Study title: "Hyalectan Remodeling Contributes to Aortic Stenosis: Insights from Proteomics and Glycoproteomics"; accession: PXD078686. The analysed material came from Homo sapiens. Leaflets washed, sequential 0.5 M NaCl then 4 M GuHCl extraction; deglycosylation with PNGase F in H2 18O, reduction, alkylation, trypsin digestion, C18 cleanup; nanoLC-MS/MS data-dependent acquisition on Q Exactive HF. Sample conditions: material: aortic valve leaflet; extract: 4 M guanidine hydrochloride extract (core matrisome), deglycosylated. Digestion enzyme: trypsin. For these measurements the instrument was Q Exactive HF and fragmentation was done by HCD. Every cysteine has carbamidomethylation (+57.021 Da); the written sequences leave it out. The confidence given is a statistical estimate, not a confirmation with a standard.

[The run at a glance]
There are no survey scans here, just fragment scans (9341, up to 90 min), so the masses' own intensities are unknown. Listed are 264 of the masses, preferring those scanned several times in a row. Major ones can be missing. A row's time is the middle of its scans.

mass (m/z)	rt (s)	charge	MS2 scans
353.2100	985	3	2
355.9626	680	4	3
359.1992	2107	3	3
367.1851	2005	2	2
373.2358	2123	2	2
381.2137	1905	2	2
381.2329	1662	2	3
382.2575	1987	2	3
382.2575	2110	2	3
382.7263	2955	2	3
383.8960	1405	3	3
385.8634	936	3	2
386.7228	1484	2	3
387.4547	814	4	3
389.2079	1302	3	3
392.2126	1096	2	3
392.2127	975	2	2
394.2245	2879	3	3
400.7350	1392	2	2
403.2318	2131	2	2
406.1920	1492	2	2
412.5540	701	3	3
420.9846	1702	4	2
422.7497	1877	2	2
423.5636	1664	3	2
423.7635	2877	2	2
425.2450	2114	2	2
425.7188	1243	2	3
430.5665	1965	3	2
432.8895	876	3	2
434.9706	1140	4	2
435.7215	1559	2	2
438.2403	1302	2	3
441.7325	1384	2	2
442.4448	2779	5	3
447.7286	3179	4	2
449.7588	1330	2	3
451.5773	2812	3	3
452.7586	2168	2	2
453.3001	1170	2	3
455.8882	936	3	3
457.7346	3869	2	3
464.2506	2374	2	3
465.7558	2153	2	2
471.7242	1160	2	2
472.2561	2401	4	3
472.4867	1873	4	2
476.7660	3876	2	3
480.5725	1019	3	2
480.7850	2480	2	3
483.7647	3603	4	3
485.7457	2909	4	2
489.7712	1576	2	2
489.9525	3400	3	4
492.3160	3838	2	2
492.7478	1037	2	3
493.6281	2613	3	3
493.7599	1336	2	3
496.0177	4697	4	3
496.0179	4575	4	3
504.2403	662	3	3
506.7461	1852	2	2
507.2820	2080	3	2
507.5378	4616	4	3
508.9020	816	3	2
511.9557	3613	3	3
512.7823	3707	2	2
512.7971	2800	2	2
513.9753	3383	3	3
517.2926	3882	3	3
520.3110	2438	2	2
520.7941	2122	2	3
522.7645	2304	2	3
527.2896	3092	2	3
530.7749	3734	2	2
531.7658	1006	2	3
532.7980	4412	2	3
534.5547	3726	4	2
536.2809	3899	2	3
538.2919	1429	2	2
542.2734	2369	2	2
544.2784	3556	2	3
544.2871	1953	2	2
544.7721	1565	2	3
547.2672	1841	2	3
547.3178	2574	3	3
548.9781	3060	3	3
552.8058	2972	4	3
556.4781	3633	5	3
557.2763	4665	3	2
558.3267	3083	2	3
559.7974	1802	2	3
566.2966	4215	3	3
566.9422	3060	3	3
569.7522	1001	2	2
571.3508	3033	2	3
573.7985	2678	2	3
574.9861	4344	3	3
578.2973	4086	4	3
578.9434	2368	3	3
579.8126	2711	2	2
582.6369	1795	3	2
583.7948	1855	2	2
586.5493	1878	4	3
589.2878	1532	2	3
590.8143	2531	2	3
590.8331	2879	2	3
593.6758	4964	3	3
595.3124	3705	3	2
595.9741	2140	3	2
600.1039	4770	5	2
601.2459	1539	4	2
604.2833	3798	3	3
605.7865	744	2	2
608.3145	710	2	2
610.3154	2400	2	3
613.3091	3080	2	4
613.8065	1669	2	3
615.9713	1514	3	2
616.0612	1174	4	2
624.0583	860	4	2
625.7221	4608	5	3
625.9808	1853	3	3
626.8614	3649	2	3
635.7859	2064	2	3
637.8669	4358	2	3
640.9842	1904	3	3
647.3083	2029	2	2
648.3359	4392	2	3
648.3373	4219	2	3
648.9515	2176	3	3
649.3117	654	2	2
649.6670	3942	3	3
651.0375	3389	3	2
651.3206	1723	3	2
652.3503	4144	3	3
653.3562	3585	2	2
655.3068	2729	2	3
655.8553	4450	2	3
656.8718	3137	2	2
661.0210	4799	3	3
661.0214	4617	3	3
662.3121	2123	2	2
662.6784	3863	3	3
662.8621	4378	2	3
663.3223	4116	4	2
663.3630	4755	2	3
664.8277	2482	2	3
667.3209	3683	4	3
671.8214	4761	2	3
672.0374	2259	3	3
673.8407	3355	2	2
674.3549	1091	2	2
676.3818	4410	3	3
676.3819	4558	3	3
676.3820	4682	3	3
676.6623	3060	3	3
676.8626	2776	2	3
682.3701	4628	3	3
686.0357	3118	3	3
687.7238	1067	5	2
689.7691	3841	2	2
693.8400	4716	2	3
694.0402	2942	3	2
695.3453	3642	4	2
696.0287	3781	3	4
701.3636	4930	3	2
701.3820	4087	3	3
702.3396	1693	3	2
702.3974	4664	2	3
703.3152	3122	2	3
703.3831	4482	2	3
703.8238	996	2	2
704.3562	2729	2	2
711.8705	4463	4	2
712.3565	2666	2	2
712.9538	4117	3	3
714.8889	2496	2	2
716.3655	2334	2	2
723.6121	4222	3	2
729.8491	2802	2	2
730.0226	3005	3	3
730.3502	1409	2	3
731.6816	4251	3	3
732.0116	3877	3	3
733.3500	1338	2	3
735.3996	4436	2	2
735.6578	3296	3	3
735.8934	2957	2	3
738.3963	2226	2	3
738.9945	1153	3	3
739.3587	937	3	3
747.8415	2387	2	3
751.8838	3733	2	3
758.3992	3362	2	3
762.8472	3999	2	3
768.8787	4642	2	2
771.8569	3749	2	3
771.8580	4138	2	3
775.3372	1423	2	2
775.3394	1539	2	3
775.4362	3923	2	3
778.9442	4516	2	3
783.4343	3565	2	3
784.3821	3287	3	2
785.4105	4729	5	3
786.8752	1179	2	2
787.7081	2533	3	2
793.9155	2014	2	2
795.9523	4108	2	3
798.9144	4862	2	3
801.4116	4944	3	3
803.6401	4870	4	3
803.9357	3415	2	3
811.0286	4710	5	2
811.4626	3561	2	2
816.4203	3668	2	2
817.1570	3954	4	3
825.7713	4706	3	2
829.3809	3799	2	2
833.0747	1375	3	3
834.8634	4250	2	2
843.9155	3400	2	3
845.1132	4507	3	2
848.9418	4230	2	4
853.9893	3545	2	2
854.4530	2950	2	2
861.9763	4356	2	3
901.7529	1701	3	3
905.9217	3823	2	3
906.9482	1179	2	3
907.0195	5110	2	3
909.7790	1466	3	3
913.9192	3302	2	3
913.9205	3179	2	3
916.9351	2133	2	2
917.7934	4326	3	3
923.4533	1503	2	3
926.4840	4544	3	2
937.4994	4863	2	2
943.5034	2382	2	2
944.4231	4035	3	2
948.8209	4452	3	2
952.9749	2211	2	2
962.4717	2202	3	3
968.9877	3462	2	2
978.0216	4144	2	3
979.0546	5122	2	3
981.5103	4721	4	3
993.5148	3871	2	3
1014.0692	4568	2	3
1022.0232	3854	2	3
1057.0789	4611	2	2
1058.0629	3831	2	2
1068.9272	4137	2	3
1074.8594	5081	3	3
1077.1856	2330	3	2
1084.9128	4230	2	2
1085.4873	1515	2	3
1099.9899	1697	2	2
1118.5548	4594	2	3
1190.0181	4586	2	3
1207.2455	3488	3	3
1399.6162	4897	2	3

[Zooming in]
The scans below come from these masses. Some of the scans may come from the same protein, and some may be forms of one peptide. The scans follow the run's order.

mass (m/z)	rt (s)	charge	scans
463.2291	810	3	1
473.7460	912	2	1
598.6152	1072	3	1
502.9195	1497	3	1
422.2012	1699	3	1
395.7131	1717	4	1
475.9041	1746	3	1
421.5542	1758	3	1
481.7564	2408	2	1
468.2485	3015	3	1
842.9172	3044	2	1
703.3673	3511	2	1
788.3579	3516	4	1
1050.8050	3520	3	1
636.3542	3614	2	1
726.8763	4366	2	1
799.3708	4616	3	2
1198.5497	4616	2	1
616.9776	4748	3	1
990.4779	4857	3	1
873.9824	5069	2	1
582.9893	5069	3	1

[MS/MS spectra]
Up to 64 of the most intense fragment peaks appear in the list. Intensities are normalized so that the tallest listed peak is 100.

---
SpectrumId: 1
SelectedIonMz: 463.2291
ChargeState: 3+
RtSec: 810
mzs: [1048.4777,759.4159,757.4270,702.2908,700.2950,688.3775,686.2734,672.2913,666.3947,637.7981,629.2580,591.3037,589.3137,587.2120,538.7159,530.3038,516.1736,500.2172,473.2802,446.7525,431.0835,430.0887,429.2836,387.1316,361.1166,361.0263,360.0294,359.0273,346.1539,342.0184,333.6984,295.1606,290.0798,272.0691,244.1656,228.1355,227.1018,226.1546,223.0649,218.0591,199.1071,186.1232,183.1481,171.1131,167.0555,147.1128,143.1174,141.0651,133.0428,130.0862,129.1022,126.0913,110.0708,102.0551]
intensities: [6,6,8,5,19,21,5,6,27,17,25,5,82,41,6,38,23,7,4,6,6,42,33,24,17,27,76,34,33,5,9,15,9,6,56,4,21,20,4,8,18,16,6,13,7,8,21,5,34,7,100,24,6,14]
Rank 1: LPECEAVCGKPK
Confidence: confident
Source protein: Haptoglobin (HP, P00738) (or a close relative)
Identified fragments:
| m/z | ion |
|---|---|
| 129.1022 | y1-H2O |
| 589.3137 | y5 |
| 244.1656 | y2 |
| 587.2120 | int PECEA |
| 133.0428 | imm C(cam) |
| 346.1539 | int CGK |
| 429.2836 | y4 |
| 629.2580 | b5 |
| 387.1316 | int PEC |
| 516.1736 | int PECE |
| 688.3775 | y6 |
| 226.1546 | y2-H2O |
| 700.2950 | b6 |
| 361.1166 | int CEA |
| 637.7981 | y11++ |
| 295.1606 | y5++ |
| 102.0551 | imm E |
| 147.1128 | y1 |
| 500.2172 | b4 |
| 130.0862 | y1-NH3 |
| 1048.4777 | y9 |
| 759.4159 | y7 |
| 183.1481 | a2 |

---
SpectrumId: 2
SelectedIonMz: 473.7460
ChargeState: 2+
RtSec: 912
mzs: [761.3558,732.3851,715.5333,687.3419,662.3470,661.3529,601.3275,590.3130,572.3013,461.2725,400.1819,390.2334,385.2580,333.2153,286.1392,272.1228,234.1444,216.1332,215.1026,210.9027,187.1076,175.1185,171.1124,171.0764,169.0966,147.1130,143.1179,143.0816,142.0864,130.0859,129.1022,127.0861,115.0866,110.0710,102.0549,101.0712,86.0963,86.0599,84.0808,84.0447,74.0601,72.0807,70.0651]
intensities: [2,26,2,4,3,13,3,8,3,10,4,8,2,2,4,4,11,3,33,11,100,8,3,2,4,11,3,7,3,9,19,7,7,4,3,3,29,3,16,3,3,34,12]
Rank 1: DVAAEAGVSK
Confidence: confident
Source protein: Cartilage acidic protein 1 (CRTAC1, Q9NQ79)
Identified fragments:
| m/z | ion |
|---|---|
| 187.1076 | a2 |
| 72.0807 | imm V |
| 215.1026 | b2 |
| 732.3851 | y8 |
| 129.1022 | y1-H2O |
| 84.0808 | imm K-NH3 |
| 661.3529 | y7 |
| 147.1130 | y1 |
| 234.1444 | y2 |
| 461.2725 | y5 |
| 130.0859 | y1-NH3 |
| 590.3130 | y6 |
| 390.2334 | y4 |
| 143.0816 | int AA |
| 115.0866 | int AA-CO |
| 286.1392 | b3 |
| 272.1228 | int AAE |
| 102.0549 | imm E |
| 572.3013 | y6-H2O |
| 171.1124 | int VA |
| 216.1332 | y2-H2O |
| 84.0447 | imm E-H2O |
| 143.1179 | int VA-CO |
| 333.2153 | y3 |

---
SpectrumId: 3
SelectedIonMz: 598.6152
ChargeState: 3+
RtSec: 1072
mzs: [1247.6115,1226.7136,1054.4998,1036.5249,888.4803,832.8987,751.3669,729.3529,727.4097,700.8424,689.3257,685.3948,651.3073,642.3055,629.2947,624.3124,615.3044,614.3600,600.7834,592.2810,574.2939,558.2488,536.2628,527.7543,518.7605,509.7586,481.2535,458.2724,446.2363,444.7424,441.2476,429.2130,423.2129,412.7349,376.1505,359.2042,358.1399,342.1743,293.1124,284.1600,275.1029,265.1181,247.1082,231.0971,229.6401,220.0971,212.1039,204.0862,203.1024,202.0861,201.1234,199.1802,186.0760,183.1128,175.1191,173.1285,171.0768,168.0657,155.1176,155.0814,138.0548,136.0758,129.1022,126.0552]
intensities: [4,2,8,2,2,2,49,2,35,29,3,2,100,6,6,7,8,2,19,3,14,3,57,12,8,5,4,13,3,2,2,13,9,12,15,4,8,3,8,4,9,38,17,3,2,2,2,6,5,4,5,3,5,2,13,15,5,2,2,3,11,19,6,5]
Rank 1: EYTVTEPERDGASPSR
Confidence: confident
Source protein: Nidogen-1 (NID1, P14543)
Identified fragments:
| m/z | ion |
|---|---|
| 651.3073 | y12++ |
| 536.2628 | y10++ |
| 751.3669 | y14++ |
| 265.1181 | a2 |
| 700.8424 | y13++ |
| 600.7834 | y11++ |
| 136.0758 | imm Y |
| 173.1285 | int TV-CO |
| 376.1505 | b3-H2O |
| 574.2939 | y6 |
| 429.2130 | y4-NH3 |
| 175.1191 | y1 |
| 527.7543 | y10-NH3++ |
| 275.1029 | b2-H2O |
| 423.2129 | y8++ |
| 293.1124 | b2 |
| 1054.4998 | y10-NH3 |
| 642.3055 | y12-H2O++ |
| 203.1024 | int TE-CO |
| 201.1234 | int TV |
| 359.2042 | y3 |
| 342.1743 | y3-NH3 |
| 231.0971 | int TE |
| 689.3257 | y7 |
| 446.2363 | y4 |
| 832.8987 | y15++ |
| 183.1128 | int TV-H2O |

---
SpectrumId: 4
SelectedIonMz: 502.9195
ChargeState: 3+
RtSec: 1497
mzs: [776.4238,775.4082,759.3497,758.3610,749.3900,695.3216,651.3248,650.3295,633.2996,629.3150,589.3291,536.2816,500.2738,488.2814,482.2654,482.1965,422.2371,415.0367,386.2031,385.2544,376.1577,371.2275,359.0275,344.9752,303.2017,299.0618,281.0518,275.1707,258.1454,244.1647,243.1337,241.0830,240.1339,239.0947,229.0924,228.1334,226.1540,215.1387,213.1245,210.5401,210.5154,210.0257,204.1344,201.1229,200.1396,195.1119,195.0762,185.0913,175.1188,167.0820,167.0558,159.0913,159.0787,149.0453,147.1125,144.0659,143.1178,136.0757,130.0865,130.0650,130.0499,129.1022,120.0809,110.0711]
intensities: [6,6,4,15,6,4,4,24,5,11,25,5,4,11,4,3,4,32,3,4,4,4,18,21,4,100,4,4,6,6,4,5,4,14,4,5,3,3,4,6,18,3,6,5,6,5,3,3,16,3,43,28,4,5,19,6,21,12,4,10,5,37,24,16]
Rank 1: KELEEEVNNFQK
Confidence: confident
Source protein: Septin-11 (SEPTIN11, Q9NVA2)
Identified fragments:
| m/z | ion |
|---|---|
| 129.1022 | y1-H2O |
| 650.3295 | y5 |
| 120.0809 | imm F |
| 147.1125 | y1 |
| 758.3610 | b6 |
| 629.3150 | b5 |
| 258.1454 | b2 |
| 749.3900 | y6 |
| 536.2816 | y4 |
| 633.2996 | y5-NH3 |
| 240.1339 | b2-H2O |
| 275.1707 | y2 |
| 482.2654 | b4-H2O |
| 371.2275 | b3 |
| 422.2371 | y3 |
| 500.2738 | b4 |
| 130.0865 | y1-NH3 |
| 376.1577 | int NNF |

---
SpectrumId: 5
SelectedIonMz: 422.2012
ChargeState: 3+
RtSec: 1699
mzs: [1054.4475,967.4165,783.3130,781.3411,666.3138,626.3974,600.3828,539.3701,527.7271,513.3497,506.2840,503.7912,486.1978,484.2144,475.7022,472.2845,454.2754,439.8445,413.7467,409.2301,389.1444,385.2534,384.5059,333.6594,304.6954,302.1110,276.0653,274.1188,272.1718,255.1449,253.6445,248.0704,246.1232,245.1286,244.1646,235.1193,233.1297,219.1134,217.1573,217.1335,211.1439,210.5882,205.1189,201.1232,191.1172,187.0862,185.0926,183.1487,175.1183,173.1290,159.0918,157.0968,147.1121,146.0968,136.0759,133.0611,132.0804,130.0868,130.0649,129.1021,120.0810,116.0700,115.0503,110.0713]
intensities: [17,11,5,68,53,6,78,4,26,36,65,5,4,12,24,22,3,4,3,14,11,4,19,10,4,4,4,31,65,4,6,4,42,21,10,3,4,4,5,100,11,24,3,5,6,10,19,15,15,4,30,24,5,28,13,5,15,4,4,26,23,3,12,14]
Rank 1: LPSWDCPHPR
Confidence: confident
Source protein: CCN family member 5 (CCN5, O76076)
Identified fragments:
| m/z | ion |
|---|---|
| 781.3411 | y6 |
| 272.1718 | y2 |
| 506.2840 | y4 |
| 666.3138 | y5 |
| 246.1232 | int SW-CO |
| 274.1188 | int SW |
| 159.0918 | imm W |
| 527.7271 | y8++ |
| 157.0968 | int PS-CO |
| 475.7022 | y7-NH3++ |
| 245.1286 | y4-NH3++ |
| 384.5059 | y9+++ |
| 185.0926 | int PS |
| 1054.4475 | y8 |
| 183.1487 | a2 |
| 175.1183 | y1 |
| 409.2301 | y3 |
| 110.0713 | imm H |
| 484.2144 | y7++ |
| 967.4165 | y7 |
| 389.1444 | int SWD |
| 211.1439 | b2 |
| 333.6594 | y5++ |
| 253.6445 | y4++ |
| 486.1978 | int PSWD |
| 255.1449 | y2-NH3 |
| 276.0653 | int DC |
| 302.1110 | int WD |
| 248.0704 | int DC-CO |
| 235.1193 | int PH |
| 205.1189 | y3++ |

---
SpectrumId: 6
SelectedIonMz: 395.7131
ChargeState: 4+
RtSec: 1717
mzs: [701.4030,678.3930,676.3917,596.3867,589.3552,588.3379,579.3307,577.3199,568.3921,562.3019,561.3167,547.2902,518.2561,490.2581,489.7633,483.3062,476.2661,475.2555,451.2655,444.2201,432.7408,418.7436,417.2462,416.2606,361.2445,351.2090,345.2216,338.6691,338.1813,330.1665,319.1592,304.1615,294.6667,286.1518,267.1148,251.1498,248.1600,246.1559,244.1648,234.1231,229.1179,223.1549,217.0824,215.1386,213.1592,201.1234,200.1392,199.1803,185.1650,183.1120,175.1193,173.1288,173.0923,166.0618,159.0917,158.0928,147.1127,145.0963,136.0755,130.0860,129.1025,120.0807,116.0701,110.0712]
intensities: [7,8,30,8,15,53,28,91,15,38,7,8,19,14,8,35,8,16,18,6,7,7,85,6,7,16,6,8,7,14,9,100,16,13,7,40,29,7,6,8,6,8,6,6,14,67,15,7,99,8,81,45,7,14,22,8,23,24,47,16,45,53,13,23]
Rank 1: LHTVHLYNNALER
Confidence: confident
Source protein: Podocan (PODN, Q7Z5L7)
Identified fragments:
| m/z | ion |
|---|---|
| 304.1615 | y2 |
| 417.2462 | y3 |
| 175.1193 | y1 |
| 136.0755 | imm Y |
| 251.1498 | b2 |
| 110.0712 | imm H |
| 451.2655 | b4 |
| 351.2090 | b6++ |
| 294.6667 | b5++ |
| 286.1518 | y2-H2O |
| 158.0928 | y1-NH3 |
| 223.1549 | a2 |
| 489.7633 | b8++ |
| 432.7408 | b7++ |
| 338.1813 | int HTV |

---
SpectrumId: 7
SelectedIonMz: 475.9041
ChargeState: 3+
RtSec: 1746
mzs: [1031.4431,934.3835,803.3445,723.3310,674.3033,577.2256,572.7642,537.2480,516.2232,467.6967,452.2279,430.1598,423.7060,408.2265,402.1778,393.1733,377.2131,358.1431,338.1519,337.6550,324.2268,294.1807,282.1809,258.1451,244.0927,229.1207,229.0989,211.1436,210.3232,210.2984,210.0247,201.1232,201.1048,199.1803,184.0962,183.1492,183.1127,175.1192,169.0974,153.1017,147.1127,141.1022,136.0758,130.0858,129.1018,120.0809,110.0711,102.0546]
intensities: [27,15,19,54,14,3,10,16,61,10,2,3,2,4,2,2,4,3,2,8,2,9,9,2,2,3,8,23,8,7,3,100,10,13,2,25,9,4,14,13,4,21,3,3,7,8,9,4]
Rank 1: APLIPMEHCTTR
Confidence: confident
Source protein: SPARC (SPARC, P09486)
Identified fragments:
| m/z | ion |
|---|---|
| 516.2232 | y8++ |
| 1031.4431 | y8 |
| 183.1492 | int PL-CO |
| 211.1436 | int PL |
| 141.1022 | a2 |
| 803.3445 | y6 |
| 537.2480 | y4 |
| 934.3835 | y7 |
| 169.0974 | b2 |
| 674.3033 | y5 |
| 201.1048 | int PM-CO |
| 467.6967 | y7++ |
| 572.7642 | y9++ |
| 110.0711 | imm H |
| 282.1809 | b3 |
| 229.0989 | int PM |
| 337.6550 | y5++ |
| 175.1192 | y1 |
| 102.0546 | imm E |
| 377.2131 | y3 |
| 358.1431 | int PME |
| 324.2268 | int PLI |
| 452.2279 | y11+++ |
| 402.1778 | y6++ |
| 393.1733 | y6-H2O++ |

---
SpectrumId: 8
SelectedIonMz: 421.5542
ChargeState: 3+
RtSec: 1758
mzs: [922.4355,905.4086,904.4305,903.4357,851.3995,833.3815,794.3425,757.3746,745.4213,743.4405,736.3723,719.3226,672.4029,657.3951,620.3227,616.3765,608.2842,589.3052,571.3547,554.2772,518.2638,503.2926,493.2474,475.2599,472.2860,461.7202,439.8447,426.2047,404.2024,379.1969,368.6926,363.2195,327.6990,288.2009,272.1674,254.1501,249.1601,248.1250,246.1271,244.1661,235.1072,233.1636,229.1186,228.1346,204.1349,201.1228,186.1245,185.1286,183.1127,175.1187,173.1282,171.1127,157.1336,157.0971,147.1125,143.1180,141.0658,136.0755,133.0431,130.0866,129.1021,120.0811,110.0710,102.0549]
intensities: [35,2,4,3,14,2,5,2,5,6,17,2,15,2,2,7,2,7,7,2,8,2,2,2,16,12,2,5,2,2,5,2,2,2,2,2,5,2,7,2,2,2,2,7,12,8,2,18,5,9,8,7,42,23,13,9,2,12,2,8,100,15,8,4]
Rank 1: GVALADFNRDGK
Confidence: confident
Source protein: Cartilage acidic protein 1 (CRTAC1, Q9NQ79)
Identified fragments:
| m/z | ion |
|---|---|
| 129.1021 | a2 |
| 157.1336 | int AL-CO |
| 922.4355 | y8 |
| 157.0971 | b2 |
| 185.1286 | int AL |
| 736.3723 | y6 |
| 120.0811 | imm F |
| 851.3995 | y7 |
| 147.1125 | y1 |
| 461.7202 | y8++ |
| 204.1349 | y2 |
| 143.1180 | int VA-CO |
| 130.0866 | y1-NH3 |
| 518.2638 | y9++ |
| 171.1127 | int VA |
| 228.1346 | b3 |
| 589.3052 | y5 |
| 426.2047 | y7++ |
| 368.6926 | y6++ |
| 904.4305 | y8-H2O |
| 905.4086 | y8-NH3 |
| 186.1245 | y2-H2O |
| 833.3815 | y7-H2O |
| 475.2599 | y4 |

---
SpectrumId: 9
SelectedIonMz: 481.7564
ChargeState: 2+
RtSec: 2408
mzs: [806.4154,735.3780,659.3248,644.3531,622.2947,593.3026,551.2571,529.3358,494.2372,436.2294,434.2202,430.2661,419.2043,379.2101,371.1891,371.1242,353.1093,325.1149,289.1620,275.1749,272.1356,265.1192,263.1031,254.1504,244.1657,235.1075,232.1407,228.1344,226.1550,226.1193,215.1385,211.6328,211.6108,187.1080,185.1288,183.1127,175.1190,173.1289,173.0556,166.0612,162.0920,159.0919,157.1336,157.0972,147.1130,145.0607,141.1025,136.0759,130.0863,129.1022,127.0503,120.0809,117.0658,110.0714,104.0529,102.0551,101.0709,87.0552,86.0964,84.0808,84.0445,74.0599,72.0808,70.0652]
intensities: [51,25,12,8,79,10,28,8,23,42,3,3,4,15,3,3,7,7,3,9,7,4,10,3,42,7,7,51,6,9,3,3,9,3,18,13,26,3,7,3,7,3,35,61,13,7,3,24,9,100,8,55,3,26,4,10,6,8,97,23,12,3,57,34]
Against scan 8, the neutral mass is about 300.14 Da lighter. Recurring here: scan 8's b2 and b3. Shifted by that mass: scan 8's y4 to 175.1190 (y1 here), y5 to 289.1620 (y2 here), y6 to 436.2294 (y3 here), y7 to 551.2571 (y4 here), y8 to 622.2947 (y5 here).
Rank 1: GVALADFNR
Confidence: confident
Source protein: Cartilage acidic protein 1 (CRTAC1, Q9NQ79)
Identified fragments:
| m/z | ion |
|---|---|
| 129.1022 | a2 |
| 86.0964 | imm L/I |
| 622.2947 | y5 |
| 157.0972 | b2 |
| 72.0808 | imm V |
| 120.0809 | imm F |
| 806.4154 | y7 |
| 228.1344 | b3 |
| 436.2294 | y3 |
| 157.1336 | int AL-CO |
| 551.2571 | y4 |
| 175.1190 | y1 |
| 735.3780 | y6 |
| 185.1288 | int AL |
| 263.1031 | int DF |
| 87.0552 | imm N |
| 272.1356 | y2-NH3 |
| 235.1075 | int DF-CO |
| 419.2043 | y3-NH3 |
| 289.1620 | y2 |

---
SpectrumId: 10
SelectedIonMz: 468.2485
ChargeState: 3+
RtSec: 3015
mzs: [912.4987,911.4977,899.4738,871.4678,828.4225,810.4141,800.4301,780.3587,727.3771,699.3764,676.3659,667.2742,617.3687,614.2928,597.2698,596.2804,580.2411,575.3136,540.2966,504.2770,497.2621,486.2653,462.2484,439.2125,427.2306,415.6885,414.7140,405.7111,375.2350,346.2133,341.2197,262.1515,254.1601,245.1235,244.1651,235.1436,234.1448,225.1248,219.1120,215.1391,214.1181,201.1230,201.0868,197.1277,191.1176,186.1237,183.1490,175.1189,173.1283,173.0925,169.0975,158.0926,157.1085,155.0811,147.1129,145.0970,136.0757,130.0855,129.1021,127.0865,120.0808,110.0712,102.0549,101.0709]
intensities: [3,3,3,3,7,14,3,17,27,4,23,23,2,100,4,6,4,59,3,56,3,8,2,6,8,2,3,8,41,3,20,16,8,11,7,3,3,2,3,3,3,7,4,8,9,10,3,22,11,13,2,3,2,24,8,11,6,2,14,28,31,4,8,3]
Rank 1: NLEFQGPLEISR
Confidence: fairly confident
Source protein: Vacuolar protein sorting-associated protein 37C (VPS37C, A5D8V6)
Identified fragments:
| m/z | ion |
|---|---|
| 614.2928 | b5-H2O |
| 504.2770 | y4 |
| 375.2350 | y3 |
| 120.0808 | imm F |
| 175.1189 | y1 |
| 262.1515 | y2 |
| 245.1235 | y2-NH3 |
| 102.0549 | imm E |
| 486.2653 | y4-H2O |
| 158.0926 | y1-NH3 |
| 101.0709 | imm Q |
| 157.1085 | y1-H2O |
| 617.3687 | y5 |
| 462.2484 | precursor-H2O+++ |

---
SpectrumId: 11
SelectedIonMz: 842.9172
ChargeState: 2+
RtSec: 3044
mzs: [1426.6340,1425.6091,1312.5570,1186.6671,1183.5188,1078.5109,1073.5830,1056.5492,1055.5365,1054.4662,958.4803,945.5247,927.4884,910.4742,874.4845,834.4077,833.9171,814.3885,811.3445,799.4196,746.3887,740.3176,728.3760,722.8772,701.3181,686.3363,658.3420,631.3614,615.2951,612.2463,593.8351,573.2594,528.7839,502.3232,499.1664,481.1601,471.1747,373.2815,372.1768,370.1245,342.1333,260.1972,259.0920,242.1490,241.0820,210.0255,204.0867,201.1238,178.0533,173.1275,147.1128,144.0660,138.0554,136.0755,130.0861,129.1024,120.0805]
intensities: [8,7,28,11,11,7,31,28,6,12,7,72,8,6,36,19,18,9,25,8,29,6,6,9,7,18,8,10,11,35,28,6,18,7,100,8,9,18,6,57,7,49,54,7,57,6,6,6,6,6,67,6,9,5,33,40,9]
Rank 1: (-17.03)-QEEELQAKDEELLK
Confidence: confident
Source protein: Myosin-10 (MYH10, P35580)
Identified fragments:
| m/z | ion |
|---|---|
| 499.1664 | b4 |
| 945.5247 | y8 |
| 147.1128 | y1 |
| 370.1245 | b3 |
| 241.0820 | b2 |
| 259.0920 | int EE |
| 260.1972 | y2 |
| 129.1024 | y1-H2O |
| 874.4845 | y7 |
| 612.2463 | b5 |
| 130.0861 | y1-NH3 |
| 1073.5830 | y9 |
| 746.3887 | y6 |
| 1056.5492 | y9-NH3 |
| 593.8351 | y10++ |
| 1312.5570 | b11 |
| 811.3445 | b7 |
| 834.4077 | precursor-NH3++ |
| 528.7839 | y9-NH3++ |
| 373.2815 | y3 |
| 833.9171 | precursor-H2O++ |
| 1054.4662 | b9 |
| 1183.5188 | b10 |
| 1186.6671 | y10 |
| 631.3614 | y5 |
| 722.8772 | y12++ |
| 471.1747 | a4 |
| 481.1601 | b4-H2O |
| 342.1333 | a3 |
| 242.1490 | int LQ |
| 502.3232 | y4 |
| 740.3176 | b6 |
| 728.3760 | y6-H2O |
| 372.1768 | int EEL |

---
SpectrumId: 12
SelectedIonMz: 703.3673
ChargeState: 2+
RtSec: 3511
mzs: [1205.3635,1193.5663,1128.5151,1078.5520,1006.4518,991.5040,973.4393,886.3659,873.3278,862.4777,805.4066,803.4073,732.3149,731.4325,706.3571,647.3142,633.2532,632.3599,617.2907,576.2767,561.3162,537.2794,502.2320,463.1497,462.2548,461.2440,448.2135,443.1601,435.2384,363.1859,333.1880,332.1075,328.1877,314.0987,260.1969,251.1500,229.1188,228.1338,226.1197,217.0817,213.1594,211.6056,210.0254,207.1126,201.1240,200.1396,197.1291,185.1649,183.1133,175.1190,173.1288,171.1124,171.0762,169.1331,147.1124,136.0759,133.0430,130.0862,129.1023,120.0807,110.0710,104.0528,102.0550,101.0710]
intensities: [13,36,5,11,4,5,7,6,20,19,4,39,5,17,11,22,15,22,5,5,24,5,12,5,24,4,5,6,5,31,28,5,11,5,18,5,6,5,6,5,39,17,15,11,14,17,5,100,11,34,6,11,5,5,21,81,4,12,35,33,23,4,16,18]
Rank 1: VLDSEMVAVVTDK
Confidence: confident
Source protein: Semaphorin-3C (SEMA3C, Q99985)
Identified fragments:
| m/z | ion |
|---|---|
| 185.1649 | a2 |
| 213.1594 | b2 |
| 1193.5663 | y11 |
| 129.1023 | y1-H2O |
| 363.1859 | y3 |
| 561.3162 | y5 |
| 462.2548 | y4 |
| 632.3599 | y6 |
| 147.1124 | y1 |
| 862.4777 | y8 |
| 731.4325 | y7 |
| 102.0550 | imm E |
| 130.0862 | y1-NH3 |
| 1078.5520 | y10 |
| 328.1877 | b3 |
| 332.1075 | int DSE |
| 991.5040 | y9 |
| 314.0987 | int DSE-H2O |
| 463.1497 | int DSEM |
| 104.0528 | imm M |

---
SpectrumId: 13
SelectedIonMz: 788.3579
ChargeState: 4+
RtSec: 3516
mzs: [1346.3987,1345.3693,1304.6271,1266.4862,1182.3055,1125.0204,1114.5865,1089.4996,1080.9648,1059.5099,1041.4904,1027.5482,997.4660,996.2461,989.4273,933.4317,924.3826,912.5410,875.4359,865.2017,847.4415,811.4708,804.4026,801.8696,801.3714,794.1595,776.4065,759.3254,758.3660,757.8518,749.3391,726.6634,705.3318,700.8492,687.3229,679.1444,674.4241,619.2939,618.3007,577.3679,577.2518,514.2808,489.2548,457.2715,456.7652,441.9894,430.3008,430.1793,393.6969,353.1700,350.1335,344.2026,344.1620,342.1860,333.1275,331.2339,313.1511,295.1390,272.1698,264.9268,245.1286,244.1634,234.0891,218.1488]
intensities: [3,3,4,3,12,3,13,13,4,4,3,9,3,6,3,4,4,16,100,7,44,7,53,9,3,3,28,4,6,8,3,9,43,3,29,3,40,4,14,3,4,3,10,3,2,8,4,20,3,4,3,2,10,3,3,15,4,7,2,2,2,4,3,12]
Rank 1: VLDACSSEATHVVMEETSAEEAVSWQER
Confidence: tentative
Source protein: DNA-directed DNA/RNA polymerase mu (POLM, Q9NP87), if the peptide is right
Identified fragments:
| m/z | ion |
|---|---|
| 875.4359 | y7 |
| 804.4026 | y6 |
| 705.3318 | y5 |
| 687.3229 | y5-H2O |
| 618.3007 | y4 |
| 344.1620 | y5-H2O++ |
| 353.1700 | y5++ |
| 577.2518 | b11-H2O++ |
| 393.6969 | y6-H2O++ |

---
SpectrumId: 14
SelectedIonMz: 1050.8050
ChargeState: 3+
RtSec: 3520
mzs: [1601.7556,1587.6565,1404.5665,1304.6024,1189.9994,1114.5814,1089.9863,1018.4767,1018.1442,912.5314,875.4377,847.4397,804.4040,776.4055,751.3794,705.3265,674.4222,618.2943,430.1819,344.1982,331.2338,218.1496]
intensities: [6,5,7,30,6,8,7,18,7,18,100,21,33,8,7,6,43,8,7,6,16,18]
Rank 1: VLDACSSEATHVVMEETSAEEAVSWQER
Confidence: tentative
Source protein: DNA-directed DNA/RNA polymerase mu (POLM, Q9NP87), if the peptide is right
Identified fragments:
| m/z | ion |
|---|---|
| 875.4377 | y7 |
| 804.4040 | y6 |
| 618.2943 | y4 |
| 705.3265 | y5 |

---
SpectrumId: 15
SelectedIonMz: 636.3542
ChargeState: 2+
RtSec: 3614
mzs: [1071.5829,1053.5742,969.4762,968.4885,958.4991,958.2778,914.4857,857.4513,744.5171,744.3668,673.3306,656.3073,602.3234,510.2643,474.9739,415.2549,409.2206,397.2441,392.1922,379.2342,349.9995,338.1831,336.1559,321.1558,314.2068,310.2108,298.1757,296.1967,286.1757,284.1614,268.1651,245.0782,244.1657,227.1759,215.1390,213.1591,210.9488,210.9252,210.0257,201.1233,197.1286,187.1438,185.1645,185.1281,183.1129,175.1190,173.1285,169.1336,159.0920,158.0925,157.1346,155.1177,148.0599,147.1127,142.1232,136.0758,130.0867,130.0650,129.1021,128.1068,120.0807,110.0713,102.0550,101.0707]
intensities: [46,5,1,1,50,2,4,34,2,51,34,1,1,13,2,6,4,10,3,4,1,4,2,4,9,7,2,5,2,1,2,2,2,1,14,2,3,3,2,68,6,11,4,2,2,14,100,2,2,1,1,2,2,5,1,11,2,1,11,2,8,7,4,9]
Rank 1: TVLTLAYTAYR
Confidence: confident
Source protein: Protein FAM180A (FAM180A, Q6UWF9)
Identified fragments:
| m/z | ion |
|---|---|
| 173.1285 | a2 |
| 201.1233 | b2 |
| 744.3668 | y6 |
| 958.4991 | y8 |
| 1071.5829 | y9 |
| 857.4513 | y7 |
| 673.3306 | y5 |
| 215.1390 | int LT |
| 175.1190 | y1 |
| 510.2643 | y4 |
| 187.1438 | int LT-CO |
| 136.0758 | imm Y |
| 397.2441 | b4-H2O |
| 314.2068 | b3 |
| 197.1286 | int LT-H2O |
| 415.2549 | b4 |
| 296.1967 | b3-H2O |
| 1053.5742 | y9-H2O |
| 321.1558 | y2-NH3 |
| 338.1831 | y2 |
| 185.1645 | int VL-CO |
| 409.2206 | y3 |
| 392.1922 | y3-NH3 |
| 286.1757 | int TLA |
| 183.1129 | b2-H2O |
| 213.1591 | int VL |
| 185.1281 | int LA |
| 268.1651 | int TLA-H2O |
| 336.1559 | int AYT |
| 158.0925 | y1-NH3 |
| 157.1346 | int LA-CO |
| 656.3073 | y5-NH3 |

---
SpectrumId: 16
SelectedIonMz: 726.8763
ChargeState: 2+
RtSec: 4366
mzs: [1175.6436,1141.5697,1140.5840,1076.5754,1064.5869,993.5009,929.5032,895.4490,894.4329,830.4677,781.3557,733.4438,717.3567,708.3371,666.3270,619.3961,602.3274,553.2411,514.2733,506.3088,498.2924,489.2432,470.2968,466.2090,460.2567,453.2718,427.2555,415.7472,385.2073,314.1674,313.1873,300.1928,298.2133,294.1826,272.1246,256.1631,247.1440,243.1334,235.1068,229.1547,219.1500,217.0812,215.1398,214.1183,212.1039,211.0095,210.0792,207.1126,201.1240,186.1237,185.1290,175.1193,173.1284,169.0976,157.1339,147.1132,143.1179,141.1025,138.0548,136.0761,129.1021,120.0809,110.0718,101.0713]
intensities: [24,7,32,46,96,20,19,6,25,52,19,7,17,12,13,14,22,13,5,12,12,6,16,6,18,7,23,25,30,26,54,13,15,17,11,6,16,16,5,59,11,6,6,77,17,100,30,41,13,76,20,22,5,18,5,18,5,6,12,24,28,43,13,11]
Rank 1: NVVFVIDISGSM(+15.99)R
Confidence: confident
Source protein: Inter-alpha-trypsin inhibitor heavy chain H1 (ITIH1, P19827)
Identified fragments:
| m/z | ion |
|---|---|
| 214.1183 | b2 |
| 186.1237 | a2 |
| 313.1873 | b3 |
| 1076.5754 | y10-CH4SO |
| 120.0809 | imm F |
| 1140.5840 | y10 |
| 894.4329 | y8 |
| 1175.6436 | y11-CH4SO |
| 175.1193 | y1 |
| 602.3274 | y6-CH4SO |
| 993.5009 | y9 |
| 929.5032 | y9-CH4SO |
| 781.3557 | y7 |
| 460.2567 | b4 |
| 717.3567 | y7-CH4SO |
| 666.3270 | y6 |
| 553.2411 | y5 |
| 489.2432 | y5-CH4SO |
| 466.2090 | y4 |

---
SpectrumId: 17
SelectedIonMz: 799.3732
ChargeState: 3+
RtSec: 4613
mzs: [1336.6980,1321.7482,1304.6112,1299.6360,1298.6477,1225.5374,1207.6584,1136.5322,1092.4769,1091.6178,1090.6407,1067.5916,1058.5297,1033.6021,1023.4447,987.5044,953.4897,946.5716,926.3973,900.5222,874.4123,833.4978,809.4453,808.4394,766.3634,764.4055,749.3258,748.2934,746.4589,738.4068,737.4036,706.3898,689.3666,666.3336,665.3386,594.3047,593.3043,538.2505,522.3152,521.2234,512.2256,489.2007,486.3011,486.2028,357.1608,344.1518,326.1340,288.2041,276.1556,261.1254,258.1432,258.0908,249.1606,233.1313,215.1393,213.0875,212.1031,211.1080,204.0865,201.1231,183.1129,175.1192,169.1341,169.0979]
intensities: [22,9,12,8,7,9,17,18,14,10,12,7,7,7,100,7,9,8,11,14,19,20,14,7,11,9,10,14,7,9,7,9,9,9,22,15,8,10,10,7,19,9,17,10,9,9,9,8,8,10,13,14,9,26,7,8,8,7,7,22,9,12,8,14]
Rank 1: EVDYLETQNPALPCVEFDEK
Confidence: fairly confident
Source protein: Olfactomedin-like protein 3 (OLFML3, Q9NRN5)
Identified fragments:
| m/z | ion |
|---|---|
| 1023.4447 | y8 |
| 201.1231 | a2 |
| 512.2256 | y8++ |
| 1136.5322 | y9 |
| 1092.4769 | b9 |
| 748.2934 | int PCVEFD |
| 258.1432 | y2-H2O |
| 1304.6112 | y11 |
| 926.3973 | y7 |
| 766.3634 | y6 |
| 538.2505 | y4 |
| 486.2028 | int PCVE |
| 749.3258 | b6 |
| 326.1340 | b3-H2O |
| 357.1608 | int PCV |
| 489.2007 | b4-H2O |
| 344.1518 | b3 |
| 276.1556 | y2 |
| 211.1080 | b2-H2O |
| 521.2234 | y4-NH3 |

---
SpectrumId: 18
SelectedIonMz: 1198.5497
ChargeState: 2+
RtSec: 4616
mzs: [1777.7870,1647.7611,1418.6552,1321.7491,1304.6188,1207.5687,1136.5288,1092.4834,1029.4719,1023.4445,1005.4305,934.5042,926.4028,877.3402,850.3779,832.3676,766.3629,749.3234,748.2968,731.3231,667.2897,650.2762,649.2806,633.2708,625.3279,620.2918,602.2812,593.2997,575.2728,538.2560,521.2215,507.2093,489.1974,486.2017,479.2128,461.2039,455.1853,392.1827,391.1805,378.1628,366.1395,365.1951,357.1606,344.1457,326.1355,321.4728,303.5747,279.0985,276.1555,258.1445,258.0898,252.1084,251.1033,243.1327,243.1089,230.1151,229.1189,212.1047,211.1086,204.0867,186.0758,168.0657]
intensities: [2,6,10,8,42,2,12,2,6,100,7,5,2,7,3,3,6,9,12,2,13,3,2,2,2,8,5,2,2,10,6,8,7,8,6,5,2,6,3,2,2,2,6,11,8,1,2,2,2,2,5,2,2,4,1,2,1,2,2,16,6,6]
The same neutral mass as scan 17, at another charge and at about the same time. The peaks in common include scan 17's b9, y2, y4, y6, y7, y8, y9 and y11.
Rank 1: EVDYLETQNPALPCVEFDEK
Confidence: confident
Source protein: Olfactomedin-like protein 3 (OLFML3, Q9NRN5)
Identified fragments:
| m/z | ion |
|---|---|
| 1023.4445 | y8 |
| 1304.6188 | y11 |
| 667.2897 | y5 |
| 748.2968 | int PCVEFD |
| 1136.5288 | y9 |
| 344.1457 | b3 |
| 538.2560 | y4 |
| 1418.6552 | y12 |
| 749.3234 | b6 |
| 507.2093 | b4 |
| 620.2918 | b5 |
| 486.2017 | int PCVE |
| 326.1355 | b3-H2O |
| 489.1974 | b4-H2O |
| 1005.4305 | y8-H2O |
| 521.2215 | y4-NH3 |
| 357.1606 | int PCV |
| 766.3629 | y6 |
| 1647.7611 | y14 |
| 392.1827 | int DYL |
| 479.2128 | a4 |
| 602.2812 | b5-H2O |
| 258.0898 | int PC |
| 243.1327 | int LE |
| 650.2762 | y5-NH3 |
| 850.3779 | b7 |
| 391.1805 | y3 |
| 832.3676 | b7-H2O |
| 279.0985 | int DY |
| 1207.5687 | y10 |
| 1092.4834 | b9 |
| 731.3231 | b6-H2O |
| 926.4028 | y7 |
| 258.1445 | y2-H2O |
| 212.1047 | int NP |
| 633.2708 | int PCVEF |
| 251.1033 | int DY-CO |
| 378.1628 | int VDY |
| 230.1151 | int TQ |
| 211.1086 | b2-H2O |
| 649.2806 | y5-H2O |
| 276.1555 | y2 |
| 229.1189 | b2 |
| 243.1089 | int QN |

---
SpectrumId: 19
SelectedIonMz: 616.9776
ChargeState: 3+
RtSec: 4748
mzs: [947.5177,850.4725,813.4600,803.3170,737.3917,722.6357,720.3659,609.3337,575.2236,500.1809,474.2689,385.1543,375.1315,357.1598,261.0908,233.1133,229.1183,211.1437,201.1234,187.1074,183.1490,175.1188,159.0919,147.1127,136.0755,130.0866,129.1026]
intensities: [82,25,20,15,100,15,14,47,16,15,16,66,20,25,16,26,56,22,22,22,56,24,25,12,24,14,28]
Rank 1: MENAELDVPIQSVFTR
Confidence: confident
Source protein: Thrombospondin-1 (THBS1, P07996)
Identified fragments:
| m/z | ion |
|---|---|
| 737.3917 | y6 |
| 947.5177 | y8 |
| 183.1490 | int PI-CO |
| 229.1183 | int LD |
| 609.3337 | y5 |
| 850.4725 | y7 |
| 175.1188 | y1 |
| 201.1234 | int LD-CO |
| 187.1074 | int SV |
| 211.1437 | int PI |
| 375.1315 | b3 |
| 261.0908 | b2 |
| 474.2689 | y8++ |
| 803.3170 | b7 |
| 720.3659 | y6-NH3 |

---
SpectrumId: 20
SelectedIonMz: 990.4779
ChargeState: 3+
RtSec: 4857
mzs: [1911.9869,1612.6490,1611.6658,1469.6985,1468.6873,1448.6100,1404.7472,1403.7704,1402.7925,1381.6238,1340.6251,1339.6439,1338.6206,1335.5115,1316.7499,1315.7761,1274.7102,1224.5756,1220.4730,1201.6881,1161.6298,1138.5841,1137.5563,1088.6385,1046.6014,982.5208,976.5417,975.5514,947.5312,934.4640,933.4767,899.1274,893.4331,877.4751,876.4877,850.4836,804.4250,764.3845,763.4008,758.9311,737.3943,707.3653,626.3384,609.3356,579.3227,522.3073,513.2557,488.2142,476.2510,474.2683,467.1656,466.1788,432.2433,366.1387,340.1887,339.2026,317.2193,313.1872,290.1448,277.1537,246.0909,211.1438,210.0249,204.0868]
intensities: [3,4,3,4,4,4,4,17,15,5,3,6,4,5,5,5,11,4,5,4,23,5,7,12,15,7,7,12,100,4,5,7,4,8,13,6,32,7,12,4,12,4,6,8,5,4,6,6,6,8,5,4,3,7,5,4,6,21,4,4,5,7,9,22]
Compared with scan 19, the neutral mass is about 1120.50 Da heavier. Shared peaks include scan 19's y5, y6, y7, y8 and y8++.
Rank 1: AQLYIDCEKMENAELDVPIQSVFTR
Confidence: fairly confident
Source protein: Thrombospondin-1 (THBS1, P07996)
Identified fragments:
| m/z | ion |
|---|---|
| 947.5312 | y8 |
| 1161.6298 | y10 |
| 313.1872 | b3 |
| 1046.6014 | y9 |
| 737.3943 | y6 |
| 1274.7102 | y11 |
| 609.3356 | y5 |
| 474.2683 | y8++ |
| 211.1438 | int PI |
| 476.2510 | b4 |
| 850.4836 | y7 |
| 1381.6238 | b11 |
| 1224.5756 | b21++ |
| 277.1537 | int LY |
| 522.3073 | y4 |
| 339.2026 | int PIQ |

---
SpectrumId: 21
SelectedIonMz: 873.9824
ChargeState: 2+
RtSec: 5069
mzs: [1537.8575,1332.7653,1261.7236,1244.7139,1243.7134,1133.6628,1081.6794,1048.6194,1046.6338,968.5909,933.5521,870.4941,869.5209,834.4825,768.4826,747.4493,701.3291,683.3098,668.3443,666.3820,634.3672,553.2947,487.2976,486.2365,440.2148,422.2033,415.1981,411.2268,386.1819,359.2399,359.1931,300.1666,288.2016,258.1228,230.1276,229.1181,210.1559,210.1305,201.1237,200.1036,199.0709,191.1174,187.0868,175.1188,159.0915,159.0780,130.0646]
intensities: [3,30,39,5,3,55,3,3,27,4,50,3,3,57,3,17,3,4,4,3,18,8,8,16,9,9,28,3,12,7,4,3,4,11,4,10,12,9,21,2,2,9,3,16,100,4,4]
Rank 1: DIWAQSLVSLFQALR
Confidence: confident
Source protein: Protein FAM180A (FAM180A, Q6UWF9)
Identified fragments:
| m/z | ion |
|---|---|
| 159.0915 | imm W |
| 834.4825 | y7 |
| 1133.6628 | y10 |
| 933.5521 | y8 |
| 1261.7236 | y11 |
| 1332.7653 | y12 |
| 415.1981 | b3 |
| 1046.6338 | y9 |
| 201.1237 | a2 |
| 634.3672 | y5 |
| 747.4493 | y6 |
| 486.2365 | b4 |
| 175.1188 | y1 |
| 386.1819 | int WAQ |
| 258.1228 | int WA |
| 229.1181 | b2 |
| 487.2976 | y4 |
| 359.2399 | y3 |
| 683.3098 | b6-H2O |
| 288.2016 | y2 |
| 230.1276 | int WA-CO |
| 1243.7134 | y11-H2O |
| 701.3291 | b6 |
| 200.1036 | int AQ |

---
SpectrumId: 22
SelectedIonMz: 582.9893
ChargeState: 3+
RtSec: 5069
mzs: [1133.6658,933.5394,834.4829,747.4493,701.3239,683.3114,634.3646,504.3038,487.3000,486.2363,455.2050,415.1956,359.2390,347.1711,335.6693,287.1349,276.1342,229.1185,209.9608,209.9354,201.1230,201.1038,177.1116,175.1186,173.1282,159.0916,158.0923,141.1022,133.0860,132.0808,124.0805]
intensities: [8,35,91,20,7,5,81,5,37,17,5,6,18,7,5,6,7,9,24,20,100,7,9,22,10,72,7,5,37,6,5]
Same neutral mass as scan 21, in a different charge state and at about the same time. The peaks in common include scan 21's y1, y3, y4, y5, y6, y7, y8 and y10.
Rank 1: DIWAQSLVSLFQALR
Confidence: confident
Source protein: Protein FAM180A (FAM180A, Q6UWF9)
Identified fragments:
| m/z | ion |
|---|---|
| 201.1230 | a2 |
| 834.4829 | y7 |
| 634.3646 | y5 |
| 159.0916 | imm W |
| 487.3000 | y4 |
| 933.5394 | y8 |
| 175.1186 | y1 |
| 747.4493 | y6 |
| 359.2390 | y3 |
| 486.2363 | b4 |
| 229.1185 | b2 |
| 1133.6658 | y10 |
| 701.3239 | b6 |
| 276.1342 | int FQ |
| 158.0923 | y1-NH3 |
| 347.1711 | int FQA |
| 415.1956 | b3 |
| 287.1349 | int AQS |
| 683.3114 | b6-H2O |

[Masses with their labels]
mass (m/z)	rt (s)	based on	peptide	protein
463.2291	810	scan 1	LPECEAVCGKPK	HP (or a close relative)
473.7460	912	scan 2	DVAAEAGVSK	CRTAC1
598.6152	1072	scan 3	EYTVTEPERDGASPSR	NID1
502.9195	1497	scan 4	KELEEEVNNFQK	SEPTIN11
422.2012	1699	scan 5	LPSWDCPHPR	CCN5
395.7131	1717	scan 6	LHTVHLYNNALER	PODN
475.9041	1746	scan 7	APLIPMEHCTTR	SPARC
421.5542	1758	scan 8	GVALADFNRDGK	CRTAC1
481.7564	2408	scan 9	GVALADFNR	CRTAC1
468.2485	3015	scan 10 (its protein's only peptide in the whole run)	NLEFQGPLEISR	VPS37C (rests on one peptide)
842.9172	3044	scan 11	(-17.03)-QEEELQAKDEELLK	MYH10
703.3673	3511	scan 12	VLDSEMVAVVTDK	SEMA3C
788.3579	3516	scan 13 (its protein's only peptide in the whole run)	VLDACSSEATHVVMEETSAEEAVSWQER (uncertain)	POLM, if the peptide is right (rests on one peptide)
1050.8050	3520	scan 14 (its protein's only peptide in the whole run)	VLDACSSEATHVVMEETSAEEAVSWQER (uncertain)	POLM, if the peptide is right (rests on one peptide)
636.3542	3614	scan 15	TVLTLAYTAYR	FAM180A
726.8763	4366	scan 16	NVVFVIDISGSM(+15.99)R	ITIH1
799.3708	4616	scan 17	EVDYLETQNPALPCVEFDEK	OLFML3
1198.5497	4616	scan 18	EVDYLETQNPALPCVEFDEK	OLFML3
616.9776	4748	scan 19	MENAELDVPIQSVFTR	THBS1
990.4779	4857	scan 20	AQLYIDCEKMENAELDVPIQSVFTR	THBS1
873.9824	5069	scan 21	DIWAQSLVSLFQALR	FAM180A
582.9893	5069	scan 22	DIWAQSLVSLFQALR	FAM180A

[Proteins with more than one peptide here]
- Scans 2, 8 and 9: 3 peptides of Cartilage acidic protein 1 (CRTAC1, Q9NQ79). These scans cover residues 227-236 and 294-305 of its 661 residues.
- Scans 15, 21 and 22: 2 peptides of Protein FAM180A (FAM180A, Q6UWF9). These scans cover residues 126-136 and 146-160 of its 173 residues.
- Scans 19 and 20: 2 peptides of Thrombospondin-1 (THBS1, P07996). These scans cover residues 165-189 of its 1170 residues.